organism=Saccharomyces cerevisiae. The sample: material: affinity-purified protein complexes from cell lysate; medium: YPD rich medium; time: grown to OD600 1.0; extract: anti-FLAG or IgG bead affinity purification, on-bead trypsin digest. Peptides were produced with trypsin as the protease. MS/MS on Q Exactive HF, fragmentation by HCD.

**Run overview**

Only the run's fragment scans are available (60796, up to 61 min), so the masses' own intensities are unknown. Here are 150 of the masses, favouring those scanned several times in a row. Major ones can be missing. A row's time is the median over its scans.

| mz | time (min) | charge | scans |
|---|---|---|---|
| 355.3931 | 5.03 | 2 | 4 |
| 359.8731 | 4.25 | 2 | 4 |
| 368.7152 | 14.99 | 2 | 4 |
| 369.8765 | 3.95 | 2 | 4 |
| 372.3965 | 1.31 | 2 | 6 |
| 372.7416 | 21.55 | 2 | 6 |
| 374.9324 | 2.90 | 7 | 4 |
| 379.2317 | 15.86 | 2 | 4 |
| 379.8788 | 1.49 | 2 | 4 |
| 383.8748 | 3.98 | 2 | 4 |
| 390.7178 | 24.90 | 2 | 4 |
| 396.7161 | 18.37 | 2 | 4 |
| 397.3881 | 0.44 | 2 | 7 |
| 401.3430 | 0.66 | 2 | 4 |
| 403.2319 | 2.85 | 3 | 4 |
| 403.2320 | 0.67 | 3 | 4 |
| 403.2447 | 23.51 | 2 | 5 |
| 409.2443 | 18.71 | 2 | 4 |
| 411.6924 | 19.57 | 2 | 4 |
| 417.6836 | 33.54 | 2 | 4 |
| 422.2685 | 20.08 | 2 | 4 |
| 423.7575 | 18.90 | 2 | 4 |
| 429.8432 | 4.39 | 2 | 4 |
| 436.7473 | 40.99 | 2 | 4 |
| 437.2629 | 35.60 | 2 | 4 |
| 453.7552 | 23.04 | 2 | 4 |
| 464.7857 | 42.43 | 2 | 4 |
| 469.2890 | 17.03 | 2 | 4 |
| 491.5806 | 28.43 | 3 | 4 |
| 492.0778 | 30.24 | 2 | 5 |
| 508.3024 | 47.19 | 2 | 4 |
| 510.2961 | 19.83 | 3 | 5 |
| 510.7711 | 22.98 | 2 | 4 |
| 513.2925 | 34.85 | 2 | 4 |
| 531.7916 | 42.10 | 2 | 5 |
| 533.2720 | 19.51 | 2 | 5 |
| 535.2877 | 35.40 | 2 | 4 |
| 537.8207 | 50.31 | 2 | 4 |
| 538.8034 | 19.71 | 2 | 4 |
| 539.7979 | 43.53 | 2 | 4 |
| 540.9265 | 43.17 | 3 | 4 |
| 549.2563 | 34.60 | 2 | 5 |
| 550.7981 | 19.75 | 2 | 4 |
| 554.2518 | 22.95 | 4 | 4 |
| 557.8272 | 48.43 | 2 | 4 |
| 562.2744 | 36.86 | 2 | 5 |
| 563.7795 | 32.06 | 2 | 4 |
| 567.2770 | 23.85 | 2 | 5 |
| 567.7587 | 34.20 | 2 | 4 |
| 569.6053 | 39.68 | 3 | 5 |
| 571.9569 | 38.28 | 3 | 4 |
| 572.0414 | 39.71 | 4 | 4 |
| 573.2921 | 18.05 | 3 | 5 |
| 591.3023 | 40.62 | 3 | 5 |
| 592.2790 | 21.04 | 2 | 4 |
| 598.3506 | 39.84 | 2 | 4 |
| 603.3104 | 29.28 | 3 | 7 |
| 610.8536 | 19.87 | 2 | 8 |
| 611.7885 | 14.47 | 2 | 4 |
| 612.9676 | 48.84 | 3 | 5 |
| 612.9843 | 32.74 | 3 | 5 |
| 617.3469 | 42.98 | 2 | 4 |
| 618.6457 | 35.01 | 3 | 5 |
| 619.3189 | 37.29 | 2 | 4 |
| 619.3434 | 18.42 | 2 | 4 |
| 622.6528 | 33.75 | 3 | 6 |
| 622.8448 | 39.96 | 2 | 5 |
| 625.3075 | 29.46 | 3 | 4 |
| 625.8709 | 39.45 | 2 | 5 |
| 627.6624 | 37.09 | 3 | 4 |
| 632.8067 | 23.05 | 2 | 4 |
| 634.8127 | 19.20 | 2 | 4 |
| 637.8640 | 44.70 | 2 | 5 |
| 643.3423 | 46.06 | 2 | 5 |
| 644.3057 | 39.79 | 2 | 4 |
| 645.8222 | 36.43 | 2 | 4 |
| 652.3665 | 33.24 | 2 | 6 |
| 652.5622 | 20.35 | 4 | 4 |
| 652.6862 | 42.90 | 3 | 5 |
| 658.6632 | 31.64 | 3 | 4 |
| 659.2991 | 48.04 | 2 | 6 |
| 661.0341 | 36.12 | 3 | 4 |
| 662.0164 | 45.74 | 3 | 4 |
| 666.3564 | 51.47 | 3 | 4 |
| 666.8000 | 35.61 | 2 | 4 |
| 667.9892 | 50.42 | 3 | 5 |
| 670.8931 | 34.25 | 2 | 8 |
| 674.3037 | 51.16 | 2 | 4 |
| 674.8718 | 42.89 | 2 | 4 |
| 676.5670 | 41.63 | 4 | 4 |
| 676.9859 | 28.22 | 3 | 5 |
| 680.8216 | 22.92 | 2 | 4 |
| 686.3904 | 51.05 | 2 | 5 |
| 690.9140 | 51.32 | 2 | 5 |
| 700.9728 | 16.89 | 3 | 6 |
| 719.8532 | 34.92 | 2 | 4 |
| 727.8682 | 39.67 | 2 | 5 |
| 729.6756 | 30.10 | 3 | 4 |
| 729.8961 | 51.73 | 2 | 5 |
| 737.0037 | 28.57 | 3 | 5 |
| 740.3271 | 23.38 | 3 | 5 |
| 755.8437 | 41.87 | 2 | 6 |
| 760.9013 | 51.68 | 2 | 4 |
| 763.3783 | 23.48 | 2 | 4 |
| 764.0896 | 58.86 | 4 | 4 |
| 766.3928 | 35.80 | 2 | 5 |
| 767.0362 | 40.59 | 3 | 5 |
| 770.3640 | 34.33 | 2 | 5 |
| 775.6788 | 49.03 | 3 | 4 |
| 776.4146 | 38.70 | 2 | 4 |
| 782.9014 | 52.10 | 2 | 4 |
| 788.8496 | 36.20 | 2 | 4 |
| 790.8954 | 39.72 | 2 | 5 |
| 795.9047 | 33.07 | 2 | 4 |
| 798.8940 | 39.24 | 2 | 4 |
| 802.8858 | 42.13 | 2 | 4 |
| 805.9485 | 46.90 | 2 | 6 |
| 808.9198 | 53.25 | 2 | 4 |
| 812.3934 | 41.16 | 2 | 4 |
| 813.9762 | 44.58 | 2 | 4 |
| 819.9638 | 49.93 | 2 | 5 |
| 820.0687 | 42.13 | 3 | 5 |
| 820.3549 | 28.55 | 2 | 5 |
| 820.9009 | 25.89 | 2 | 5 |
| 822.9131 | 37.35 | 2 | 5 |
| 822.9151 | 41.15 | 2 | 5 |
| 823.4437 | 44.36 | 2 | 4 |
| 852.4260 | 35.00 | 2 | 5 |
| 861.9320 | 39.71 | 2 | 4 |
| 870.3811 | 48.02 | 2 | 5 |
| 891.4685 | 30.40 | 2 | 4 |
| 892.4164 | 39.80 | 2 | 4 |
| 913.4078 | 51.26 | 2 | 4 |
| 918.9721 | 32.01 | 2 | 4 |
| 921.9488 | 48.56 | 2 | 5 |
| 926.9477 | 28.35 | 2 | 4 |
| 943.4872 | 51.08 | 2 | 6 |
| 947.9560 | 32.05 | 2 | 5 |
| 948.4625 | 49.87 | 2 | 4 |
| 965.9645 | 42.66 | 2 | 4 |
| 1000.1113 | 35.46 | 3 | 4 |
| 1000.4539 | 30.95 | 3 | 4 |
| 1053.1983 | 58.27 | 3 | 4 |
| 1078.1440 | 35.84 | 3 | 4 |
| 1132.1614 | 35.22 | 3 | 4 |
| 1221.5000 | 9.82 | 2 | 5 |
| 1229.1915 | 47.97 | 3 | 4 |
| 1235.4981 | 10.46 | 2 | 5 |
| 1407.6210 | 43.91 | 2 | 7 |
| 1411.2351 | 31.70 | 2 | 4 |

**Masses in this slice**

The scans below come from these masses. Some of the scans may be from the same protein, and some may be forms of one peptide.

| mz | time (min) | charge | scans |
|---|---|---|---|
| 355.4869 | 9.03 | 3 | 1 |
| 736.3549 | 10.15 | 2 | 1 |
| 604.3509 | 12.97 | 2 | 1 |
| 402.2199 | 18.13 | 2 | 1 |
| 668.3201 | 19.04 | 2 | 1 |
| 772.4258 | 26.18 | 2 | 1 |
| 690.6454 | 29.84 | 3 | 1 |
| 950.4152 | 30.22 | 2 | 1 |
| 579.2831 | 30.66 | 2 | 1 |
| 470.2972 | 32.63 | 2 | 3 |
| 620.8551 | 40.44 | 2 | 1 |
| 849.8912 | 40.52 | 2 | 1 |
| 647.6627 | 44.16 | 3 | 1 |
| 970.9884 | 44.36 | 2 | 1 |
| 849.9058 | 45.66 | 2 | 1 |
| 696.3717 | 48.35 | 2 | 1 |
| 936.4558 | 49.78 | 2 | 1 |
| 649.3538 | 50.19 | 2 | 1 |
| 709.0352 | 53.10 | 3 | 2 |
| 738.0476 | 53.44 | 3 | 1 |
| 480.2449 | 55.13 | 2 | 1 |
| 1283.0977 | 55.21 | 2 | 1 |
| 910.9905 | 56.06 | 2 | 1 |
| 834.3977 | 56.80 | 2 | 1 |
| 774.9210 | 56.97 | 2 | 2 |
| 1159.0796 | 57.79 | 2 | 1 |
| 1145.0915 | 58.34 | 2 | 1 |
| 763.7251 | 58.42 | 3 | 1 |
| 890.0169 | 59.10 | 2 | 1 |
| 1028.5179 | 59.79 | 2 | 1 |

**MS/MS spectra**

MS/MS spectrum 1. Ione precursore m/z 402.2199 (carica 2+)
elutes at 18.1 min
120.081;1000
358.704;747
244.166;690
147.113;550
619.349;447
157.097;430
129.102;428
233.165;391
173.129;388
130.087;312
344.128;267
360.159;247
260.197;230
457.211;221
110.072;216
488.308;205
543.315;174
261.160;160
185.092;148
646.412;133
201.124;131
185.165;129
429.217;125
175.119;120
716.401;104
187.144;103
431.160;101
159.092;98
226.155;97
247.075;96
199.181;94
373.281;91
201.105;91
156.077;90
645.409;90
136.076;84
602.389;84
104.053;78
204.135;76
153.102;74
Putative peptide: SPMDIIK [near certain]
Source protein: Altered inheritance of mitochondria protein 9, mitochondrial (AIM9, P40053)
Marked peaks: 104.053 imm(M); 129.102 y1-H2O; 130.087 y1-NH3; 147.113 y1; 157.097 a2; 185.092 b2; 260.197 y2; 344.128 internal-PMD; 358.704 y6 2+; 360.159 internal-MDI; 373.281 y3; 431.160 b4; 457.211 internal-PMDI; 488.308 y4; 619.349 y5; 716.401 y6

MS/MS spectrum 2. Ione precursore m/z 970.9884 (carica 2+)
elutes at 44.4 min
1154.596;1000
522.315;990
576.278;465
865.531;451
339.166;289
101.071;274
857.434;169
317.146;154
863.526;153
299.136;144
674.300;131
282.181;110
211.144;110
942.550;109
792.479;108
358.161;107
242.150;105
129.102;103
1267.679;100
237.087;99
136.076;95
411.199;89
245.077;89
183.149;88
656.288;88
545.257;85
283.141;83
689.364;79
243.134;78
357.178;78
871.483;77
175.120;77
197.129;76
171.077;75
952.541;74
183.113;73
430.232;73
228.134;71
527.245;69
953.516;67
Putative peptide: STQLDEIPSIGYDPHLR [near certain]
Source protein: Eukaryotic translation initiation factor 3 subunit A (RPG1, P38249)
Marked peaks: 101.071 imm(Q); 136.076 imm(Y); 171.077 b2-H2O; 175.120 y1; 183.149 internal-IP-CO; 211.144 internal-IP; 242.150 internal-QL; 243.134 internal-EI; 245.077 internal-DE; 299.136 b3-H2O; 317.146 b3; 357.178 internal-QLD; 358.161 internal-LDE; 430.232 b4; 522.315 y4; 527.245 b5-H2O; 545.257 b5; 656.288 b6-H2O; 674.300 b6; 857.434 y7; 1154.596 y10; 1267.679 y11

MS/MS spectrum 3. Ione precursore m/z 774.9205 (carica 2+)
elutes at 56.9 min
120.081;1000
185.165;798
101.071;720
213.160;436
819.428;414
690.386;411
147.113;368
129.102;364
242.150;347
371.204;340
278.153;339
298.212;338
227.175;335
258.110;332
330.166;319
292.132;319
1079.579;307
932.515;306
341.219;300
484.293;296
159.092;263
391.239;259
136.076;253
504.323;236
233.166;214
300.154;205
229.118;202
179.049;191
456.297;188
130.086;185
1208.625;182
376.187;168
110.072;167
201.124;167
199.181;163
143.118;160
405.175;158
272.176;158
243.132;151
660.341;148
Putative peptide: VLQEFIEGELLMK [near certain]
Source protein: Altered inheritance of mitochondria protein 9, mitochondrial (AIM9, P40053)
Marked peaks: 101.071 imm(Q); 120.081 imm(F); 129.102 y1-H2O; 130.086 y1-NH3; 147.113 y1; 185.165 a2; 199.181 internal-LL-CO; 213.160 b2; 227.175 internal-LL; 242.150 internal-LQ; 243.132 internal-IE; 258.110 internal-QE; 278.153 y2; 300.154 internal-IEG; 341.219 b3; 391.239 y3; 405.175 internal-QEF; 504.323 y4; 690.386 y6; 819.428 y7; 932.515 y8; 1079.579 y9; 1208.625 y10

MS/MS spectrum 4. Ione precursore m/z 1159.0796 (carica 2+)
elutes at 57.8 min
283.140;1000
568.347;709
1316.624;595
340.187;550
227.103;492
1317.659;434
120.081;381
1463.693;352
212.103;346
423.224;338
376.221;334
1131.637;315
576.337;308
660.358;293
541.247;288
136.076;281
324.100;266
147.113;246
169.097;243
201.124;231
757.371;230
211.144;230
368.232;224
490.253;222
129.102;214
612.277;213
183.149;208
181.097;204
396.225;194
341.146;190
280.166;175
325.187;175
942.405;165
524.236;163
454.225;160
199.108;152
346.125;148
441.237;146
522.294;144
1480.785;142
Putative peptide: LSNPELTVFPDSLEDAVDIDK [very likely]
Source protein: E3 ubiquitin-protein ligase UBR1 (UBR1, P19812)
Marked peaks: 120.081 imm(F); 129.102 y1-H2O; 147.113 y1; 201.124 b2; 340.187 internal-PEL; 341.146 internal-NPE; 441.237 internal-PELT; 490.253 y4; 524.236 b5-NH3; 660.358 y6; 757.371 y7-H2O; 1316.624 y12; 1463.693 y13

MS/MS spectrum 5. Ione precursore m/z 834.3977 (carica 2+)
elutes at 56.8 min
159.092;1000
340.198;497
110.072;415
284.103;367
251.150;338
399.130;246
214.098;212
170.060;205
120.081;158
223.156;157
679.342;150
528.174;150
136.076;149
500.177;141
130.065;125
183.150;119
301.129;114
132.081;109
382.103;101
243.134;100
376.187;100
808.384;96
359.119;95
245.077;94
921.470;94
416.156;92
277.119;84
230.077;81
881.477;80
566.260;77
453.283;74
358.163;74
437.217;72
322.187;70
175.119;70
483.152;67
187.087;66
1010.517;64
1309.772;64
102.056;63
Putative peptide: WNDELELEDAIHIA [very likely]
Source protein: Proteasome subunit alpha type-2 (PRE8, P23639)
Marked peaks: 102.056 imm(E); 110.072 imm(H); 159.092 imm(W); 223.156 internal-IH-CO; 230.077 internal-ND; 243.134 internal-EL; 245.077 internal-DE; 251.150 internal-IH; 284.103 b2-NH3; 301.129 b2; 322.187 y3-H2O; 340.198 y3; 358.163 internal-DEL; 359.119 internal-NDE; 399.130 b3-NH3; 416.156 b3; 437.217 internal-DAIH; 453.283 y4; 528.174 b4-NH3; 881.477 y8; 1010.517 y9

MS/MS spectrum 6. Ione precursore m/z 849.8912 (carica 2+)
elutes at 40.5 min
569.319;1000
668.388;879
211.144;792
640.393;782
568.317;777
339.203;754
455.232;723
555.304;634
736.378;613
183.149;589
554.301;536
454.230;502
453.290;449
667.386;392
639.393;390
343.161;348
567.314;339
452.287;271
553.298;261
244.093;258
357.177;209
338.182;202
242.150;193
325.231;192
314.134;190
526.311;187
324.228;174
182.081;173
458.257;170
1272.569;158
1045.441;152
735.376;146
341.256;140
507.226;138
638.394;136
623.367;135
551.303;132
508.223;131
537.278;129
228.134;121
Putative peptide: TPDIGAVYSGMGPDYR [toss-up]
Source protein: Proteasome subunit alpha type-2 (PRE8, P23639), if the peptide is right
Marked peaks: 314.134 b3; 338.182 y2; 1045.441 y9; 1272.569 y12

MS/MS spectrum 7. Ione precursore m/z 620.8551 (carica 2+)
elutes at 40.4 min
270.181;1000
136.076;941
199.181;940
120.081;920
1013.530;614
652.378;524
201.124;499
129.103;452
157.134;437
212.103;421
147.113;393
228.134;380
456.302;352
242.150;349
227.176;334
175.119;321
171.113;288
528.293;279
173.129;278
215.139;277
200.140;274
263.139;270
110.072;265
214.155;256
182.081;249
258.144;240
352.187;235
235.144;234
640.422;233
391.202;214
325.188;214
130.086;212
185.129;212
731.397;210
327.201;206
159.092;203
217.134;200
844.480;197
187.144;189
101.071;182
Putative peptide: ALPNIENDIIK via the M+1 peak [likely]
Source protein: Pre-mRNA-splicing helicase BRR2 (BRR2, P32639), if the peptide is right
Marked peaks: 129.103 y1-H2O; 130.086 y1-NH3; 147.113 y1; 157.134 a2; 185.129 b2; 528.293 y9 2+; 731.397 y6; 844.480 y7

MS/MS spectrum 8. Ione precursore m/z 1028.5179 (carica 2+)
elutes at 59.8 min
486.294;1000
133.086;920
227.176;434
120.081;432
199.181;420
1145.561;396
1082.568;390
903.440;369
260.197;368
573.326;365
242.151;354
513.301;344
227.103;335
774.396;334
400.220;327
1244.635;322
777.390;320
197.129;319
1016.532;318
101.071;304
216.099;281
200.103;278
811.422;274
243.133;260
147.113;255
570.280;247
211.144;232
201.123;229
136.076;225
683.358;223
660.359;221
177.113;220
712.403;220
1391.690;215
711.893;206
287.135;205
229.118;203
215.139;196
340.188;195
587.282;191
Putative peptide: no reliable match

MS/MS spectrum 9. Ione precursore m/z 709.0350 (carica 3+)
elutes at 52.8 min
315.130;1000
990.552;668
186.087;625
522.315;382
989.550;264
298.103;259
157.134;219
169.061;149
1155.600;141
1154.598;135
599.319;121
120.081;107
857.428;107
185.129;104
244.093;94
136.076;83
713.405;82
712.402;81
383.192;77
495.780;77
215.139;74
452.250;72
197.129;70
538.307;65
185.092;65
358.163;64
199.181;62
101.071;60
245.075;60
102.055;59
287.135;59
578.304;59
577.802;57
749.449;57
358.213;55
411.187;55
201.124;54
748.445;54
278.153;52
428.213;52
Relative to scan 2, this peptide measures about 184.12 Da heavier. Shared peaks include that scan's y4, y7 and y10.
Putative peptide: AISTQLDEIPSIGYDPHLR [likely]
Source protein: Eukaryotic translation initiation factor 3 subunit A (RPG1, P38249), if the peptide is right
Marked peaks: 101.071 imm(Q); 102.055 imm(E); 136.076 imm(Y); 157.134 a2; 185.129 b2; 358.163 internal-LDE; 522.315 y4; 577.802 y10 2+; 578.304 y10 2+ 13C; 857.428 y7; 1154.598 y10; 1155.600 b11

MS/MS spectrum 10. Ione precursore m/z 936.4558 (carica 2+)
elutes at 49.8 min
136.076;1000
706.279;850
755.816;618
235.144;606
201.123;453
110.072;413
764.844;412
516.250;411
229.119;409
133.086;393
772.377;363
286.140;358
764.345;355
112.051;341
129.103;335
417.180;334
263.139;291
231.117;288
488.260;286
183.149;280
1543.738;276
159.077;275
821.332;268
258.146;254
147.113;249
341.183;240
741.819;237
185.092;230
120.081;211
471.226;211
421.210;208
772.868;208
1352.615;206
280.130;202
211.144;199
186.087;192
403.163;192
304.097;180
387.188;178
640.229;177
Putative peptide: YVTGVEDGYIQELEEK [likely]
Source protein: Amidophosphoribosyltransferase (ADE4, P04046), if the peptide is right
Marked peaks: 129.103 y1-H2O; 136.076 imm(Y); 147.113 y1; 235.144 a2; 258.146 y2-H2O; 263.139 b2; 286.140 internal-GVE; 387.188 y3-H2O; 421.210 b4; 764.345 b7; 1352.615 y11

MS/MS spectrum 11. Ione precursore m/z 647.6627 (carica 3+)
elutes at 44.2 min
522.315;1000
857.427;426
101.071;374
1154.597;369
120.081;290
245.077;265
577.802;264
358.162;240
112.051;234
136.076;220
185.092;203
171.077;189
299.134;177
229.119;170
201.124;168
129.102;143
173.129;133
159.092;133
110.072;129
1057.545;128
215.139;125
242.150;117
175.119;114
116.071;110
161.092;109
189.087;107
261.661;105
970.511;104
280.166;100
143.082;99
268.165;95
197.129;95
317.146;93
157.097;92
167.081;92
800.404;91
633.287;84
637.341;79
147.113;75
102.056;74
The same neutral mass as scan 2, in a different charge state and at about the same time. Recurring here: scan 2's b3, y1, y4, y7 and y10.
Putative peptide: STQLDEIPSIGYDPHLR [near certain]
Source protein: Eukaryotic translation initiation factor 3 subunit A (RPG1, P38249)
Marked peaks: 101.071 imm(Q); 102.056 imm(E); 110.072 imm(H); 136.076 imm(Y); 157.097 internal-PS-CO; 161.092 a2; 167.081 internal-PS-H2O; 171.077 b2-H2O; 173.129 internal-SI-CO; 175.119 y1; 185.092 internal-PS; 189.087 b2; 201.124 internal-SI; 229.119 internal-LD; 242.150 internal-QL; 245.077 internal-DE; 261.661 y4 2+; 299.134 b3-H2O; 317.146 b3; 358.162 internal-LDE; 522.315 y4; 577.802 y10 2+; 633.287 internal-PSIGYD; 637.341 y5; 800.404 y6; 857.427 y7; 970.511 y8; 1057.545 y9; 1154.597 y10

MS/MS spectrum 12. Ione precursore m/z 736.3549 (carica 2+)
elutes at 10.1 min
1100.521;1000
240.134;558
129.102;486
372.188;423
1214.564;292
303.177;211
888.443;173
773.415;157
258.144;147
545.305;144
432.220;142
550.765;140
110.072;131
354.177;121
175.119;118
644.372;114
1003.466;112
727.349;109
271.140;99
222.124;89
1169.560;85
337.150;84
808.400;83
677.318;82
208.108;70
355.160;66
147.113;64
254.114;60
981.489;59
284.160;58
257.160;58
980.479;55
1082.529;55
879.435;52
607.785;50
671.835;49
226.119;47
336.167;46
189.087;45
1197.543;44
Putative peptide: EKNPDDEVIEQR [near certain]
Source protein: Peptidyl-prolyl cis-trans isomerase CYP7 (CPR7, P47103)
Marked peaks: 175.119 y1; 240.134 b2-H2O; 258.144 b2; 303.177 y2; 354.177 b3-H2O; 355.160 b3-NH3; 372.188 b3; 432.220 y3; 545.305 y4; 550.765 y9 2+; 607.785 y10 2+; 644.372 y5; 671.835 y11 2+; 727.349 precursor-H2O 2+; 773.415 y6; 888.443 y7; 1003.466 y8; 1100.521 y9; 1197.543 y10-NH3; 1214.564 y10

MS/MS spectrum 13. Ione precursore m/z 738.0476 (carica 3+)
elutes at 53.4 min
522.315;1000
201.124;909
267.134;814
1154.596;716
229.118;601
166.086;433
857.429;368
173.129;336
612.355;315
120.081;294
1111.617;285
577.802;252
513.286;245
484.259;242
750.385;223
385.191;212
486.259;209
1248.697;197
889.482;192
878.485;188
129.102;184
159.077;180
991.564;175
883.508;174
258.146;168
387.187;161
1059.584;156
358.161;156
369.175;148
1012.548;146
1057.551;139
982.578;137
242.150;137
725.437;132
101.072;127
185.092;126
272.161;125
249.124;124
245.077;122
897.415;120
Against scan 11, this peptide measures about 271.15 Da heavier. The peaks in common include that scan's y4, y7, y9, y10 and y10 2+.
Putative peptide: SAISTQLDEIPSIGYDPHLR [very likely]
Source protein: Eukaryotic translation initiation factor 3 subunit A (RPG1, P38249)
Marked peaks: 101.072 imm(Q); 159.077 b2; 258.146 internal-SIG; 272.161 b3; 358.161 internal-LDE; 522.315 y4; 577.802 y10 2+; 857.429 y7; 1057.551 y9; 1154.596 y10

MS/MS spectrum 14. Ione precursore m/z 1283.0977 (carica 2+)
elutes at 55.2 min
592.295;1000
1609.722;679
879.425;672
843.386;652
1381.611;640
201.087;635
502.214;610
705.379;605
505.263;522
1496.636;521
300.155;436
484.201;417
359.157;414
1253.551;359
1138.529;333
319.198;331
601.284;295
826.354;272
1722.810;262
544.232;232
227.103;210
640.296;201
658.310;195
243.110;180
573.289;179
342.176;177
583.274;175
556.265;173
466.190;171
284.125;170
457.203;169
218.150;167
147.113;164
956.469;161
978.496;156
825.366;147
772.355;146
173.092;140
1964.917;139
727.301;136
Putative peptide: AEVSDVGNALVDGAD[+57.0215]C[+57.0215]VMLSGETAK [long shot]; alternatively AEVSDVGNAVLDGAD[+57.0215]C[+57.0215]VMLSGETAK [long shot]; alternatively AEVSDVGNAVLDGADC[+57.0215]VM[+57.0215]LSGETAK [long shot]; alternatively AEVSDVGNAVLD[+57.0215]GADC[+57.0215]VMLSGETAK [long shot]
Marked peaks (first sequence): 147.113 y1; 173.092 a2; 201.087 b2; 218.150 y2; 243.110 internal-GNA; 300.155 b3; 319.198 y3; 342.176 internal-VGNA; 359.157 internal-SDVG; 484.201 b5-H2O; 502.214 b5; 505.263 y5; 573.289 a6; 583.274 b6-H2O; 592.295 y6; 601.284 b6; 640.296 b7-H2O; 658.310 b7; 705.379 y7; 772.355 b8; 826.354 b9-NH3; 843.386 b9; 956.469 b10; 1609.722 y15; 1722.810 y16; 1964.917 y19

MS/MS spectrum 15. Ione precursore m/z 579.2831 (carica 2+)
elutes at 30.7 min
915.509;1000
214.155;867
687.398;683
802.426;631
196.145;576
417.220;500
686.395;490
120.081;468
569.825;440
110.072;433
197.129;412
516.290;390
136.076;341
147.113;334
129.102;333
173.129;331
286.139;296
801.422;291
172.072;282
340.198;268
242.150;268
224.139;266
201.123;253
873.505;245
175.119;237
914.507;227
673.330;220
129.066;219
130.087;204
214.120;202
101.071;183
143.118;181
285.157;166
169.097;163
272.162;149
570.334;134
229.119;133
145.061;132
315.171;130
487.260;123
Putative peptide: VNNEDVFHAL [toss-up]
Source protein: Amidophosphoribosyltransferase (ADE4, P04046), if the peptide is right
Marked peaks: 110.072 imm(H); 120.081 imm(F); 214.120 b2; 340.198 y3; 487.260 y4

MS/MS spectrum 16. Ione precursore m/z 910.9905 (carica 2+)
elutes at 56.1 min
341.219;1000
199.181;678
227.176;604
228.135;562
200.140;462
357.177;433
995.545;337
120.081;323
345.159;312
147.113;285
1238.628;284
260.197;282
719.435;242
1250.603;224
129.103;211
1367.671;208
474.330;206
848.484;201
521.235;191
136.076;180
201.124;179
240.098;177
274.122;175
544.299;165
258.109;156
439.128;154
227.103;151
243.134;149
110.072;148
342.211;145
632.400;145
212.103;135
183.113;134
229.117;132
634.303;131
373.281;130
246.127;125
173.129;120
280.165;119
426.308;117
Putative peptide: LLNLENEFESSATIIK [very likely]
Source protein: E3 ubiquitin-protein ligase UBR1 (UBR1, P19812)
Marked peaks: 120.081 imm(F); 129.103 y1-H2O; 147.113 y1; 199.181 a2; 200.140 internal-LN-CO; 227.176 b2; 228.135 internal-LN; 243.134 internal-LE; 260.197 y2; 341.219 b3; 357.177 internal-NLE; 373.281 y3; 474.330 y4; 632.400 y6; 719.435 y7; 995.545 y9; 1238.628 y11; 1367.671 y12

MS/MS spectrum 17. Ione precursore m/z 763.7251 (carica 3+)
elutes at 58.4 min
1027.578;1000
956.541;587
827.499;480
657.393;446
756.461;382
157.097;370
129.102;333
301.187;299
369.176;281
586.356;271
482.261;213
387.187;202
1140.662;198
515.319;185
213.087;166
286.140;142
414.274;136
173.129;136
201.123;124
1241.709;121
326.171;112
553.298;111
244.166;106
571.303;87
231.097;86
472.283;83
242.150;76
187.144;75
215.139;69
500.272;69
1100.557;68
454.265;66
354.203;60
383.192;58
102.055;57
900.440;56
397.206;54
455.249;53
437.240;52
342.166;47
Putative peptide: SLLQAAVEDYVSITIDHESAK [toss-up]
Source protein: Eukaryotic translation initiation factor 3 subunit A (RPG1, P38249), if the peptide is right
Marked peaks: 102.055 imm(E); 129.102 y1-H2O; 173.129 a2; 201.123 b2; 286.140 y5 2+; 900.440 y8; 1100.557 y10

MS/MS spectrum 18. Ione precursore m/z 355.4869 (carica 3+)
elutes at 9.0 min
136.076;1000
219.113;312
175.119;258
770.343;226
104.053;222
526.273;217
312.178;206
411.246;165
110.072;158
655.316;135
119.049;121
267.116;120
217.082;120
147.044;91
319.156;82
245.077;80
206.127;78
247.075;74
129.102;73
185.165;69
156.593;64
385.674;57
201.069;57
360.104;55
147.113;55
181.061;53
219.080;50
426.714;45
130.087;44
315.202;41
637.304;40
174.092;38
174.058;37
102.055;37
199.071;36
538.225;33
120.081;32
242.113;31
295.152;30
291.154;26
Putative peptide: YMDEDVHR [near certain]
Source protein: Amidophosphoribosyltransferase (ADE4, P04046)
Marked peaks: 102.055 imm(E); 104.053 imm(M); 110.072 imm(H); 136.076 imm(Y); 156.593 y2 2+; 175.119 y1; 206.127 y3 2+; 217.082 internal-DE-CO; 219.080 internal-MD-CO; 245.077 internal-DE; 247.075 internal-MD; 267.116 a2; 295.152 y2-NH3; 312.178 y2; 319.156 y5-H2O 2+; 360.104 internal-DED; 385.674 y6 2+; 411.246 y3; 526.273 y4; 637.304 y5-H2O; 655.316 y5; 770.343 y6

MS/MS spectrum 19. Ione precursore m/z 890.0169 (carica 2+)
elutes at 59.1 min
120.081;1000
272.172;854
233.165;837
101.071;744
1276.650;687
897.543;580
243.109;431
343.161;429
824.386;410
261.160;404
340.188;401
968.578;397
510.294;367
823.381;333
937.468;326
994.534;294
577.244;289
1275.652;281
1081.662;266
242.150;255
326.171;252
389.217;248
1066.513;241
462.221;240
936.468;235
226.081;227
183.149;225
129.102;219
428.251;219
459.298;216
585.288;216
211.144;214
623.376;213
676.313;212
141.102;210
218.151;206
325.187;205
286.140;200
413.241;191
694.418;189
Putative peptide: GDLGIEILAPEVLAIQK [very likely]
Source protein: Pyruvate kinase 2 (PYK2, P52489)
Marked peaks: 101.071 imm(Q); 129.102 y1-H2O; 286.140 b3; 343.161 b4; 459.298 y4; 585.288 b6; 897.543 y8; 968.578 y9; 1081.662 y10

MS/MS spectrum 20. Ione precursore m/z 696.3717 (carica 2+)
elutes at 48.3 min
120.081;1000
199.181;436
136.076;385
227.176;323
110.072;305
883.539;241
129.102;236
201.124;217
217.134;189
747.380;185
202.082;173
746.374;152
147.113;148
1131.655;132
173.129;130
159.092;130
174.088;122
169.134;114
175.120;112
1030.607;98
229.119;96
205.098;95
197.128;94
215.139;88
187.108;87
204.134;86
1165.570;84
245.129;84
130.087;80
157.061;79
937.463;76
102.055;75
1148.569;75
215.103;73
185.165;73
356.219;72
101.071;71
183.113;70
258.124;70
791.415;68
Putative peptide: IIEVNFDVDTVK [toss-up]
Source protein: Eukaryotic translation initiation factor 3 subunit A (RPG1, P38249), if the peptide is right
Marked peaks: 102.055 imm(E); 120.081 imm(F); 129.102 y1-H2O; 130.087 y1-NH3; 147.113 y1; 199.181 a2; 227.176 b2; 356.219 b3; 937.463 y8; 1165.570 y10

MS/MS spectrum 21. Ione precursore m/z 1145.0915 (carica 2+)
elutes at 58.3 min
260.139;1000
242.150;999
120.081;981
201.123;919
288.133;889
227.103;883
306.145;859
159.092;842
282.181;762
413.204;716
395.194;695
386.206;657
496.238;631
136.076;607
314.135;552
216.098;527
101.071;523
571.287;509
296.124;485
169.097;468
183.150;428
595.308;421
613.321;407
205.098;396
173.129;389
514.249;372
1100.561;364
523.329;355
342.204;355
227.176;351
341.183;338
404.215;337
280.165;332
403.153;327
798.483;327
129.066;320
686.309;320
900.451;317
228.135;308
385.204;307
Putative peptide: SLLQAAVEDYVSITIDHESAK [very likely]
Source protein: Eukaryotic translation initiation factor 3 subunit A (RPG1, P38249)
Marked peaks: 101.071 imm(Q); 136.076 imm(Y); 173.129 a2; 201.123 b2; 571.287 y5; 686.309 y6; 900.451 y8; 1100.561 y10

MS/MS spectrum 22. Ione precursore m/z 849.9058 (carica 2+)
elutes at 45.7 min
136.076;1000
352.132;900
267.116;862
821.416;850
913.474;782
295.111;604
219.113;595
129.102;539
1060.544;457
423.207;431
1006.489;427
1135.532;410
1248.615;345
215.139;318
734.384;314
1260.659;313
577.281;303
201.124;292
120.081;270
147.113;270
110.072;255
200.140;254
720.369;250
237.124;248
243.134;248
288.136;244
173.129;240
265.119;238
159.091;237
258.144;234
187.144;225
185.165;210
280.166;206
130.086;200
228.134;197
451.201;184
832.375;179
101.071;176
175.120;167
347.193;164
Putative peptide: YMGVIEGMQITEAEK [near certain]
Source protein: Broad-specificity phosphatase YOR283W (YOR283W, Q12040)
Marked peaks: 101.071 imm(Q); 129.102 y1-H2O; 130.086 y1-NH3; 136.076 imm(Y); 147.113 y1; 187.144 internal-IT-CO; 215.139 internal-IT; 243.134 internal-IE; 258.144 y2-H2O; 267.116 a2; 288.136 internal-MGV; 295.111 b2; 347.193 y3; 352.132 b3; 423.207 a4; 451.201 b4; 577.281 y5; 1006.489 y9; 1135.532 y10; 1248.615 y11

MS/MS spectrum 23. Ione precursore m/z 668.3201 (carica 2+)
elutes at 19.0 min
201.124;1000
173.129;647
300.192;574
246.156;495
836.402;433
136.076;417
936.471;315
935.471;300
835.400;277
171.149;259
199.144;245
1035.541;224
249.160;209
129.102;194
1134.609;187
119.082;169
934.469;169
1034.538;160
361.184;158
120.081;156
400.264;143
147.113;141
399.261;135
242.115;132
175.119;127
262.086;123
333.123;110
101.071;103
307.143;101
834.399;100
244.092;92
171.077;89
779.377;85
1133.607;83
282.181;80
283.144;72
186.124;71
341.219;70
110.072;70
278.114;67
Putative peptide: TC[+57.0215]ALEC[+57.0215]ANVLGK [long shot]
Source protein: Amidophosphoribosyltransferase (ADE4, P04046), if the peptide is right
Marked peaks: 129.102 y1-H2O; 147.113 y1; 186.124 y2-H2O; 262.086 b2; 300.192 y3-NH3; 333.123 b3; 399.261 y4-NH3

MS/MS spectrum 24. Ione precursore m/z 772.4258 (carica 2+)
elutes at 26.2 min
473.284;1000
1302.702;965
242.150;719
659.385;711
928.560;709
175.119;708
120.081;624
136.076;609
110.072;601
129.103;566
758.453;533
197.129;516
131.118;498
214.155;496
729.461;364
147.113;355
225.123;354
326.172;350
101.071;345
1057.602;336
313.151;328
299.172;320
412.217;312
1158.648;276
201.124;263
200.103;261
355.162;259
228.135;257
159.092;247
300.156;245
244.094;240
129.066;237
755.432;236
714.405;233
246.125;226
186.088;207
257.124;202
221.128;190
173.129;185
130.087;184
Putative peptide: IQGSTEGLVSVGAVAR [near certain]
Source protein: Eukaryotic translation initiation factor 3 subunit A (RPG1, P38249)
Marked peaks: 101.071 imm(Q); 129.066 internal-GA; 175.119 y1; 186.088 internal-QG; 214.155 a2; 225.123 b2-NH3; 228.135 internal-VGA; 242.150 b2; 299.172 b3; 300.156 internal-EGL; 473.284 y5; 659.385 y7; 758.453 y8; 928.560 y10; 1057.602 y11; 1158.648 y12; 1302.702 y14

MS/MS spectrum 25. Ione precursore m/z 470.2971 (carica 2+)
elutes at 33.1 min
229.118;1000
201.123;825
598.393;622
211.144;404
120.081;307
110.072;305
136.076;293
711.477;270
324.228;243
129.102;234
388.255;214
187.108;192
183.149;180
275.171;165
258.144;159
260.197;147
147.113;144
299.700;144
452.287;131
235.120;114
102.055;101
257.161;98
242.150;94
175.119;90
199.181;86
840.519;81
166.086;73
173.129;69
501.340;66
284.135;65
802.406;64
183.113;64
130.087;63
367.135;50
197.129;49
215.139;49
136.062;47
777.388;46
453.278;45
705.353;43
Putative peptide: VELPLLQK [near certain]
Source protein: Eukaryotic translation initiation factor 3 subunit A (RPG1, P38249)
Marked peaks: 102.055 imm(E); 129.102 y1-H2O; 130.087 y1-NH3; 147.113 y1; 183.149 internal-LP-CO; 201.123 a2; 211.144 internal-LP; 229.118 b2; 242.150 internal-LQ; 257.161 y2-H2O; 258.144 y2-NH3; 275.171 y2; 299.700 y5 2+; 324.228 internal-LPL; 388.255 y3; 452.287 internal-PLLQ; 501.340 y4; 598.393 y5; 711.477 y6; 840.519 y7

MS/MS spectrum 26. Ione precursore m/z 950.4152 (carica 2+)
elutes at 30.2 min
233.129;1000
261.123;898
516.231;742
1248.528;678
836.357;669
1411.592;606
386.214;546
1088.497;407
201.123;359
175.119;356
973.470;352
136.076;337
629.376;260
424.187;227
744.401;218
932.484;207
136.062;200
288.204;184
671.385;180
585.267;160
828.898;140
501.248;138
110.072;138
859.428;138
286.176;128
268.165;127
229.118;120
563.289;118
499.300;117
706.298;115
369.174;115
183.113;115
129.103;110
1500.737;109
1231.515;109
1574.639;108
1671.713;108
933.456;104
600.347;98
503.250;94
Putative peptide: EVPYYC[+57.0215]DNDDNNIIR [near certain]
Source protein: Broad-specificity phosphatase YOR283W (YOR283W, Q12040)
Marked peaks: 136.076 imm(Y); 175.119 y1; 201.123 a2; 229.118 b2; 233.129 internal-PY-CO; 261.123 internal-PY; 288.204 y2; 424.187 internal-PYY; 629.376 y5; 706.298 y11 2+; 744.401 y6; 836.357 y13 2+; 859.428 y7; 973.470 y8; 1088.497 y9; 1248.528 y10; 1411.592 y11; 1671.713 y13

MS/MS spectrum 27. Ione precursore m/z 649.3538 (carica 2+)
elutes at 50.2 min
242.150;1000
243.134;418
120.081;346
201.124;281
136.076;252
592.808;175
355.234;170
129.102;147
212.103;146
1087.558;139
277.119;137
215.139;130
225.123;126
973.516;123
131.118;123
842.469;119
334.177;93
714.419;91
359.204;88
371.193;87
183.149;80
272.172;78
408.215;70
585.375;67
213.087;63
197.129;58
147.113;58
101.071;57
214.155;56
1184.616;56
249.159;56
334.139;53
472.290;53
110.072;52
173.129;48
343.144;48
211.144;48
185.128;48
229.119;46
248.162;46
Putative peptide: IPNMQELLSPR [very likely]
Source protein: Altered inheritance of mitochondria protein 9, mitochondrial (AIM9, P40053)
Marked peaks: 101.071 imm(Q); 183.149 a2; 211.144 b2; 272.172 y2; 343.144 internal-PNM; 359.204 y3; 371.193 internal-QEL; 472.290 y4; 585.375 y5; 592.808 y10 2+; 714.419 y6; 842.469 y7; 973.516 y8; 1087.558 y9; 1184.616 y10

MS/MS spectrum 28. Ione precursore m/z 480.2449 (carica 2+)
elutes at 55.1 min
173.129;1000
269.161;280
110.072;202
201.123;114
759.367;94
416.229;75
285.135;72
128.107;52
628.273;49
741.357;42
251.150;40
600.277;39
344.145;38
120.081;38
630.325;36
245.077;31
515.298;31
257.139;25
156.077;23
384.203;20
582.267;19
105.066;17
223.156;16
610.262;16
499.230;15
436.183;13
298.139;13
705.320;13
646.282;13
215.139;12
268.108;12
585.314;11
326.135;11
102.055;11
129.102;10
Putative peptide: SIEDVFHL [near certain]
Source protein: Eukaryotic translation initiation factor 3 subunit A (RPG1, P38249)
Marked peaks: 102.055 imm(E); 110.072 imm(H); 120.081 imm(F); 173.129 a2; 201.123 b2; 245.077 internal-ED; 251.150 y2-H2O; 257.139 internal-FH-CO; 269.161 y2; 285.135 internal-FH; 326.135 internal-EDV-H2O; 344.145 internal-EDV; 384.203 internal-VFH; 416.229 y3; 499.230 internal-DVFH; 515.298 y4; 630.325 y5; 741.357 y6-H2O; 759.367 y6

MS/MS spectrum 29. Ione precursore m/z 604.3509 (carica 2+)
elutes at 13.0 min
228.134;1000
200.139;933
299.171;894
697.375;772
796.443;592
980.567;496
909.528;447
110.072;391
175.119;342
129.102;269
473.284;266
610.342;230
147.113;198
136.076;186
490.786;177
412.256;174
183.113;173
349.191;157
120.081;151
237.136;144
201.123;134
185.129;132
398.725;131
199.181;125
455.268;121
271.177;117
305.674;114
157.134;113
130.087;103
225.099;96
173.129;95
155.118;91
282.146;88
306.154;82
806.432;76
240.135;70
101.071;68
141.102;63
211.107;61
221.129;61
Putative peptide: NLALVSHGGAIR [near certain]
Source protein: Broad-specificity phosphatase YOR283W (YOR283W, Q12040)
Marked peaks: 110.072 imm(H); 157.134 internal-LA-CO; 175.119 y1; 185.129 internal-LA; 200.139 a2; 211.107 b2-NH3; 225.099 internal-SH; 228.134 b2; 271.177 a3; 282.146 b3-NH3; 299.171 b3; 305.674 y6 2+; 349.191 y7 2+; 398.725 y8 2+; 412.256 b4; 455.268 y9 2+; 473.284 y5; 490.786 y10 2+; 610.342 y6; 697.375 y7; 796.443 y8; 909.528 y9; 980.567 y10

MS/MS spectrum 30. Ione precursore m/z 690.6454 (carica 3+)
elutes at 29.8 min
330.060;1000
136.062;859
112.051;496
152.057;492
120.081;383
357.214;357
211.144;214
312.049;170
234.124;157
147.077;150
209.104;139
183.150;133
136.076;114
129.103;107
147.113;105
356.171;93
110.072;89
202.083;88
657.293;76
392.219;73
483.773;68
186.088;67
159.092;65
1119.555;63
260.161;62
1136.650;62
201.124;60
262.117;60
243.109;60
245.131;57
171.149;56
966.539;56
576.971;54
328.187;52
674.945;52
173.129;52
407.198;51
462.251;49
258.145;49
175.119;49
Putative peptide: SNVLHDVDSFNNASYMEK [toss-up]
Source protein: Eukaryotic translation initiation factor 3 subunit A (RPG1, P38249), if the peptide is right
Marked peaks: 110.072 imm(H); 120.081 imm(F); 129.103 y1-H2O; 136.076 imm(Y); 147.113 y1; 202.083 b2; 258.145 y2-H2O; 407.198 y3; 657.293 y5

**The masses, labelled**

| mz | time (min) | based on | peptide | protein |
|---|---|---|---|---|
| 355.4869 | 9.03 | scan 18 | YMDEDVHR | ADE4 |
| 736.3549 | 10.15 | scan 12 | EKNPDDEVIEQR | CPR7 |
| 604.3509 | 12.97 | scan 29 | NLALVSHGGAIR | YOR283W |
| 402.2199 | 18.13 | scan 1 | SPMDIIK | AIM9 |
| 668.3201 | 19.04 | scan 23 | TC[+57.0215]ALEC[+57.0215]ANVLGK (only a guess) | ADE4, if the peptide is right |
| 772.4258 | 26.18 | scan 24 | IQGSTEGLVSVGAVAR | RPG1 |
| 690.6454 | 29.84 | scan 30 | SNVLHDVDSFNNASYMEK (uncertain) | RPG1, if the peptide is right |
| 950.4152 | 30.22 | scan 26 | EVPYYC[+57.0215]DNDDNNIIR | YOR283W |
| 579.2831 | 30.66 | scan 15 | VNNEDVFHAL (uncertain) | ADE4, if the peptide is right |
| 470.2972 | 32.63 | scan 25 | VELPLLQK | RPG1 |
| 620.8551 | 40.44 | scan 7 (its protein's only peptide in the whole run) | ALPNIENDIIK via the M+1 peak (uncertain) | BRR2, if the peptide is right (rests on one peptide) |
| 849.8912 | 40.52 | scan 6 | TPDIGAVYSGMGPDYR (uncertain) | PRE8, if the peptide is right |
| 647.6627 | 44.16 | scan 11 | STQLDEIPSIGYDPHLR | RPG1 |
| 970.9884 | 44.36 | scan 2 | STQLDEIPSIGYDPHLR | RPG1 |
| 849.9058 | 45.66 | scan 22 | YMGVIEGMQITEAEK | YOR283W |
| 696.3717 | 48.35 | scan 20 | IIEVNFDVDTVK (uncertain) | RPG1, if the peptide is right |
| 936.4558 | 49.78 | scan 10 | YVTGVEDGYIQELEEK (uncertain) | ADE4, if the peptide is right |
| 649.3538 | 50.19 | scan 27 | IPNMQELLSPR | AIM9 |
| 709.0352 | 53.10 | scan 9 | AISTQLDEIPSIGYDPHLR (uncertain) | RPG1, if the peptide is right |
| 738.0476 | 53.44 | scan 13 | SAISTQLDEIPSIGYDPHLR | RPG1 |
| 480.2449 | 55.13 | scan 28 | SIEDVFHL | RPG1 |
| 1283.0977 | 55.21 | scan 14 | AEVSDVGNALVDGAD[+57.0215]C[+57.0215]VMLSGETAK (only a guess) | - |
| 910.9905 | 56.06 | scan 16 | LLNLENEFESSATIIK | UBR1 |
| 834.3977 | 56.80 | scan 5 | WNDELELEDAIHIA | PRE8 |
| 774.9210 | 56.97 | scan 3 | VLQEFIEGELLMK | AIM9 |
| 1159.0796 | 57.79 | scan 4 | LSNPELTVFPDSLEDAVDIDK | UBR1 |
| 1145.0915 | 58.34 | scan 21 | SLLQAAVEDYVSITIDHESAK | RPG1 |
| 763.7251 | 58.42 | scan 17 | SLLQAAVEDYVSITIDHESAK (uncertain) | RPG1, if the peptide is right |
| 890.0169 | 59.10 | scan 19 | GDLGIEILAPEVLAIQK | PYK2 |
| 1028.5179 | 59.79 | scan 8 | unassigned | - |

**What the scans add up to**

- Scans 1, 3 and 27: 3 peptides of Altered inheritance of mitochondria protein 9, mitochondrial (AIM9, P40053). These scans cover residues 221-233, 340-346 and 402-412 of its 627 residues.
- Scans 2, 11, 13, 21, 24, 25 and 28: 6 peptides of Eukaryotic translation initiation factor 3 subunit A (RPG1, P38249). These scans cover residues 79-94, 259-266, 331-350, 468-488 and 733-740 of its 964 residues. Scans 9, 17, 20 and 30 may belong here too.
- Scans 4 and 16: 2 peptides of E3 ubiquitin-protein ligase UBR1 (UBR1, P19812). These scans cover residues 75-95 and 988-1003 of its 1950 residues.
- Scans 22, 26 and 29: 3 peptides of Broad-specificity phosphatase YOR283W (YOR283W, Q12040). These scans cover residues 4-18, 104-118 and 160-171 of its 230 residues.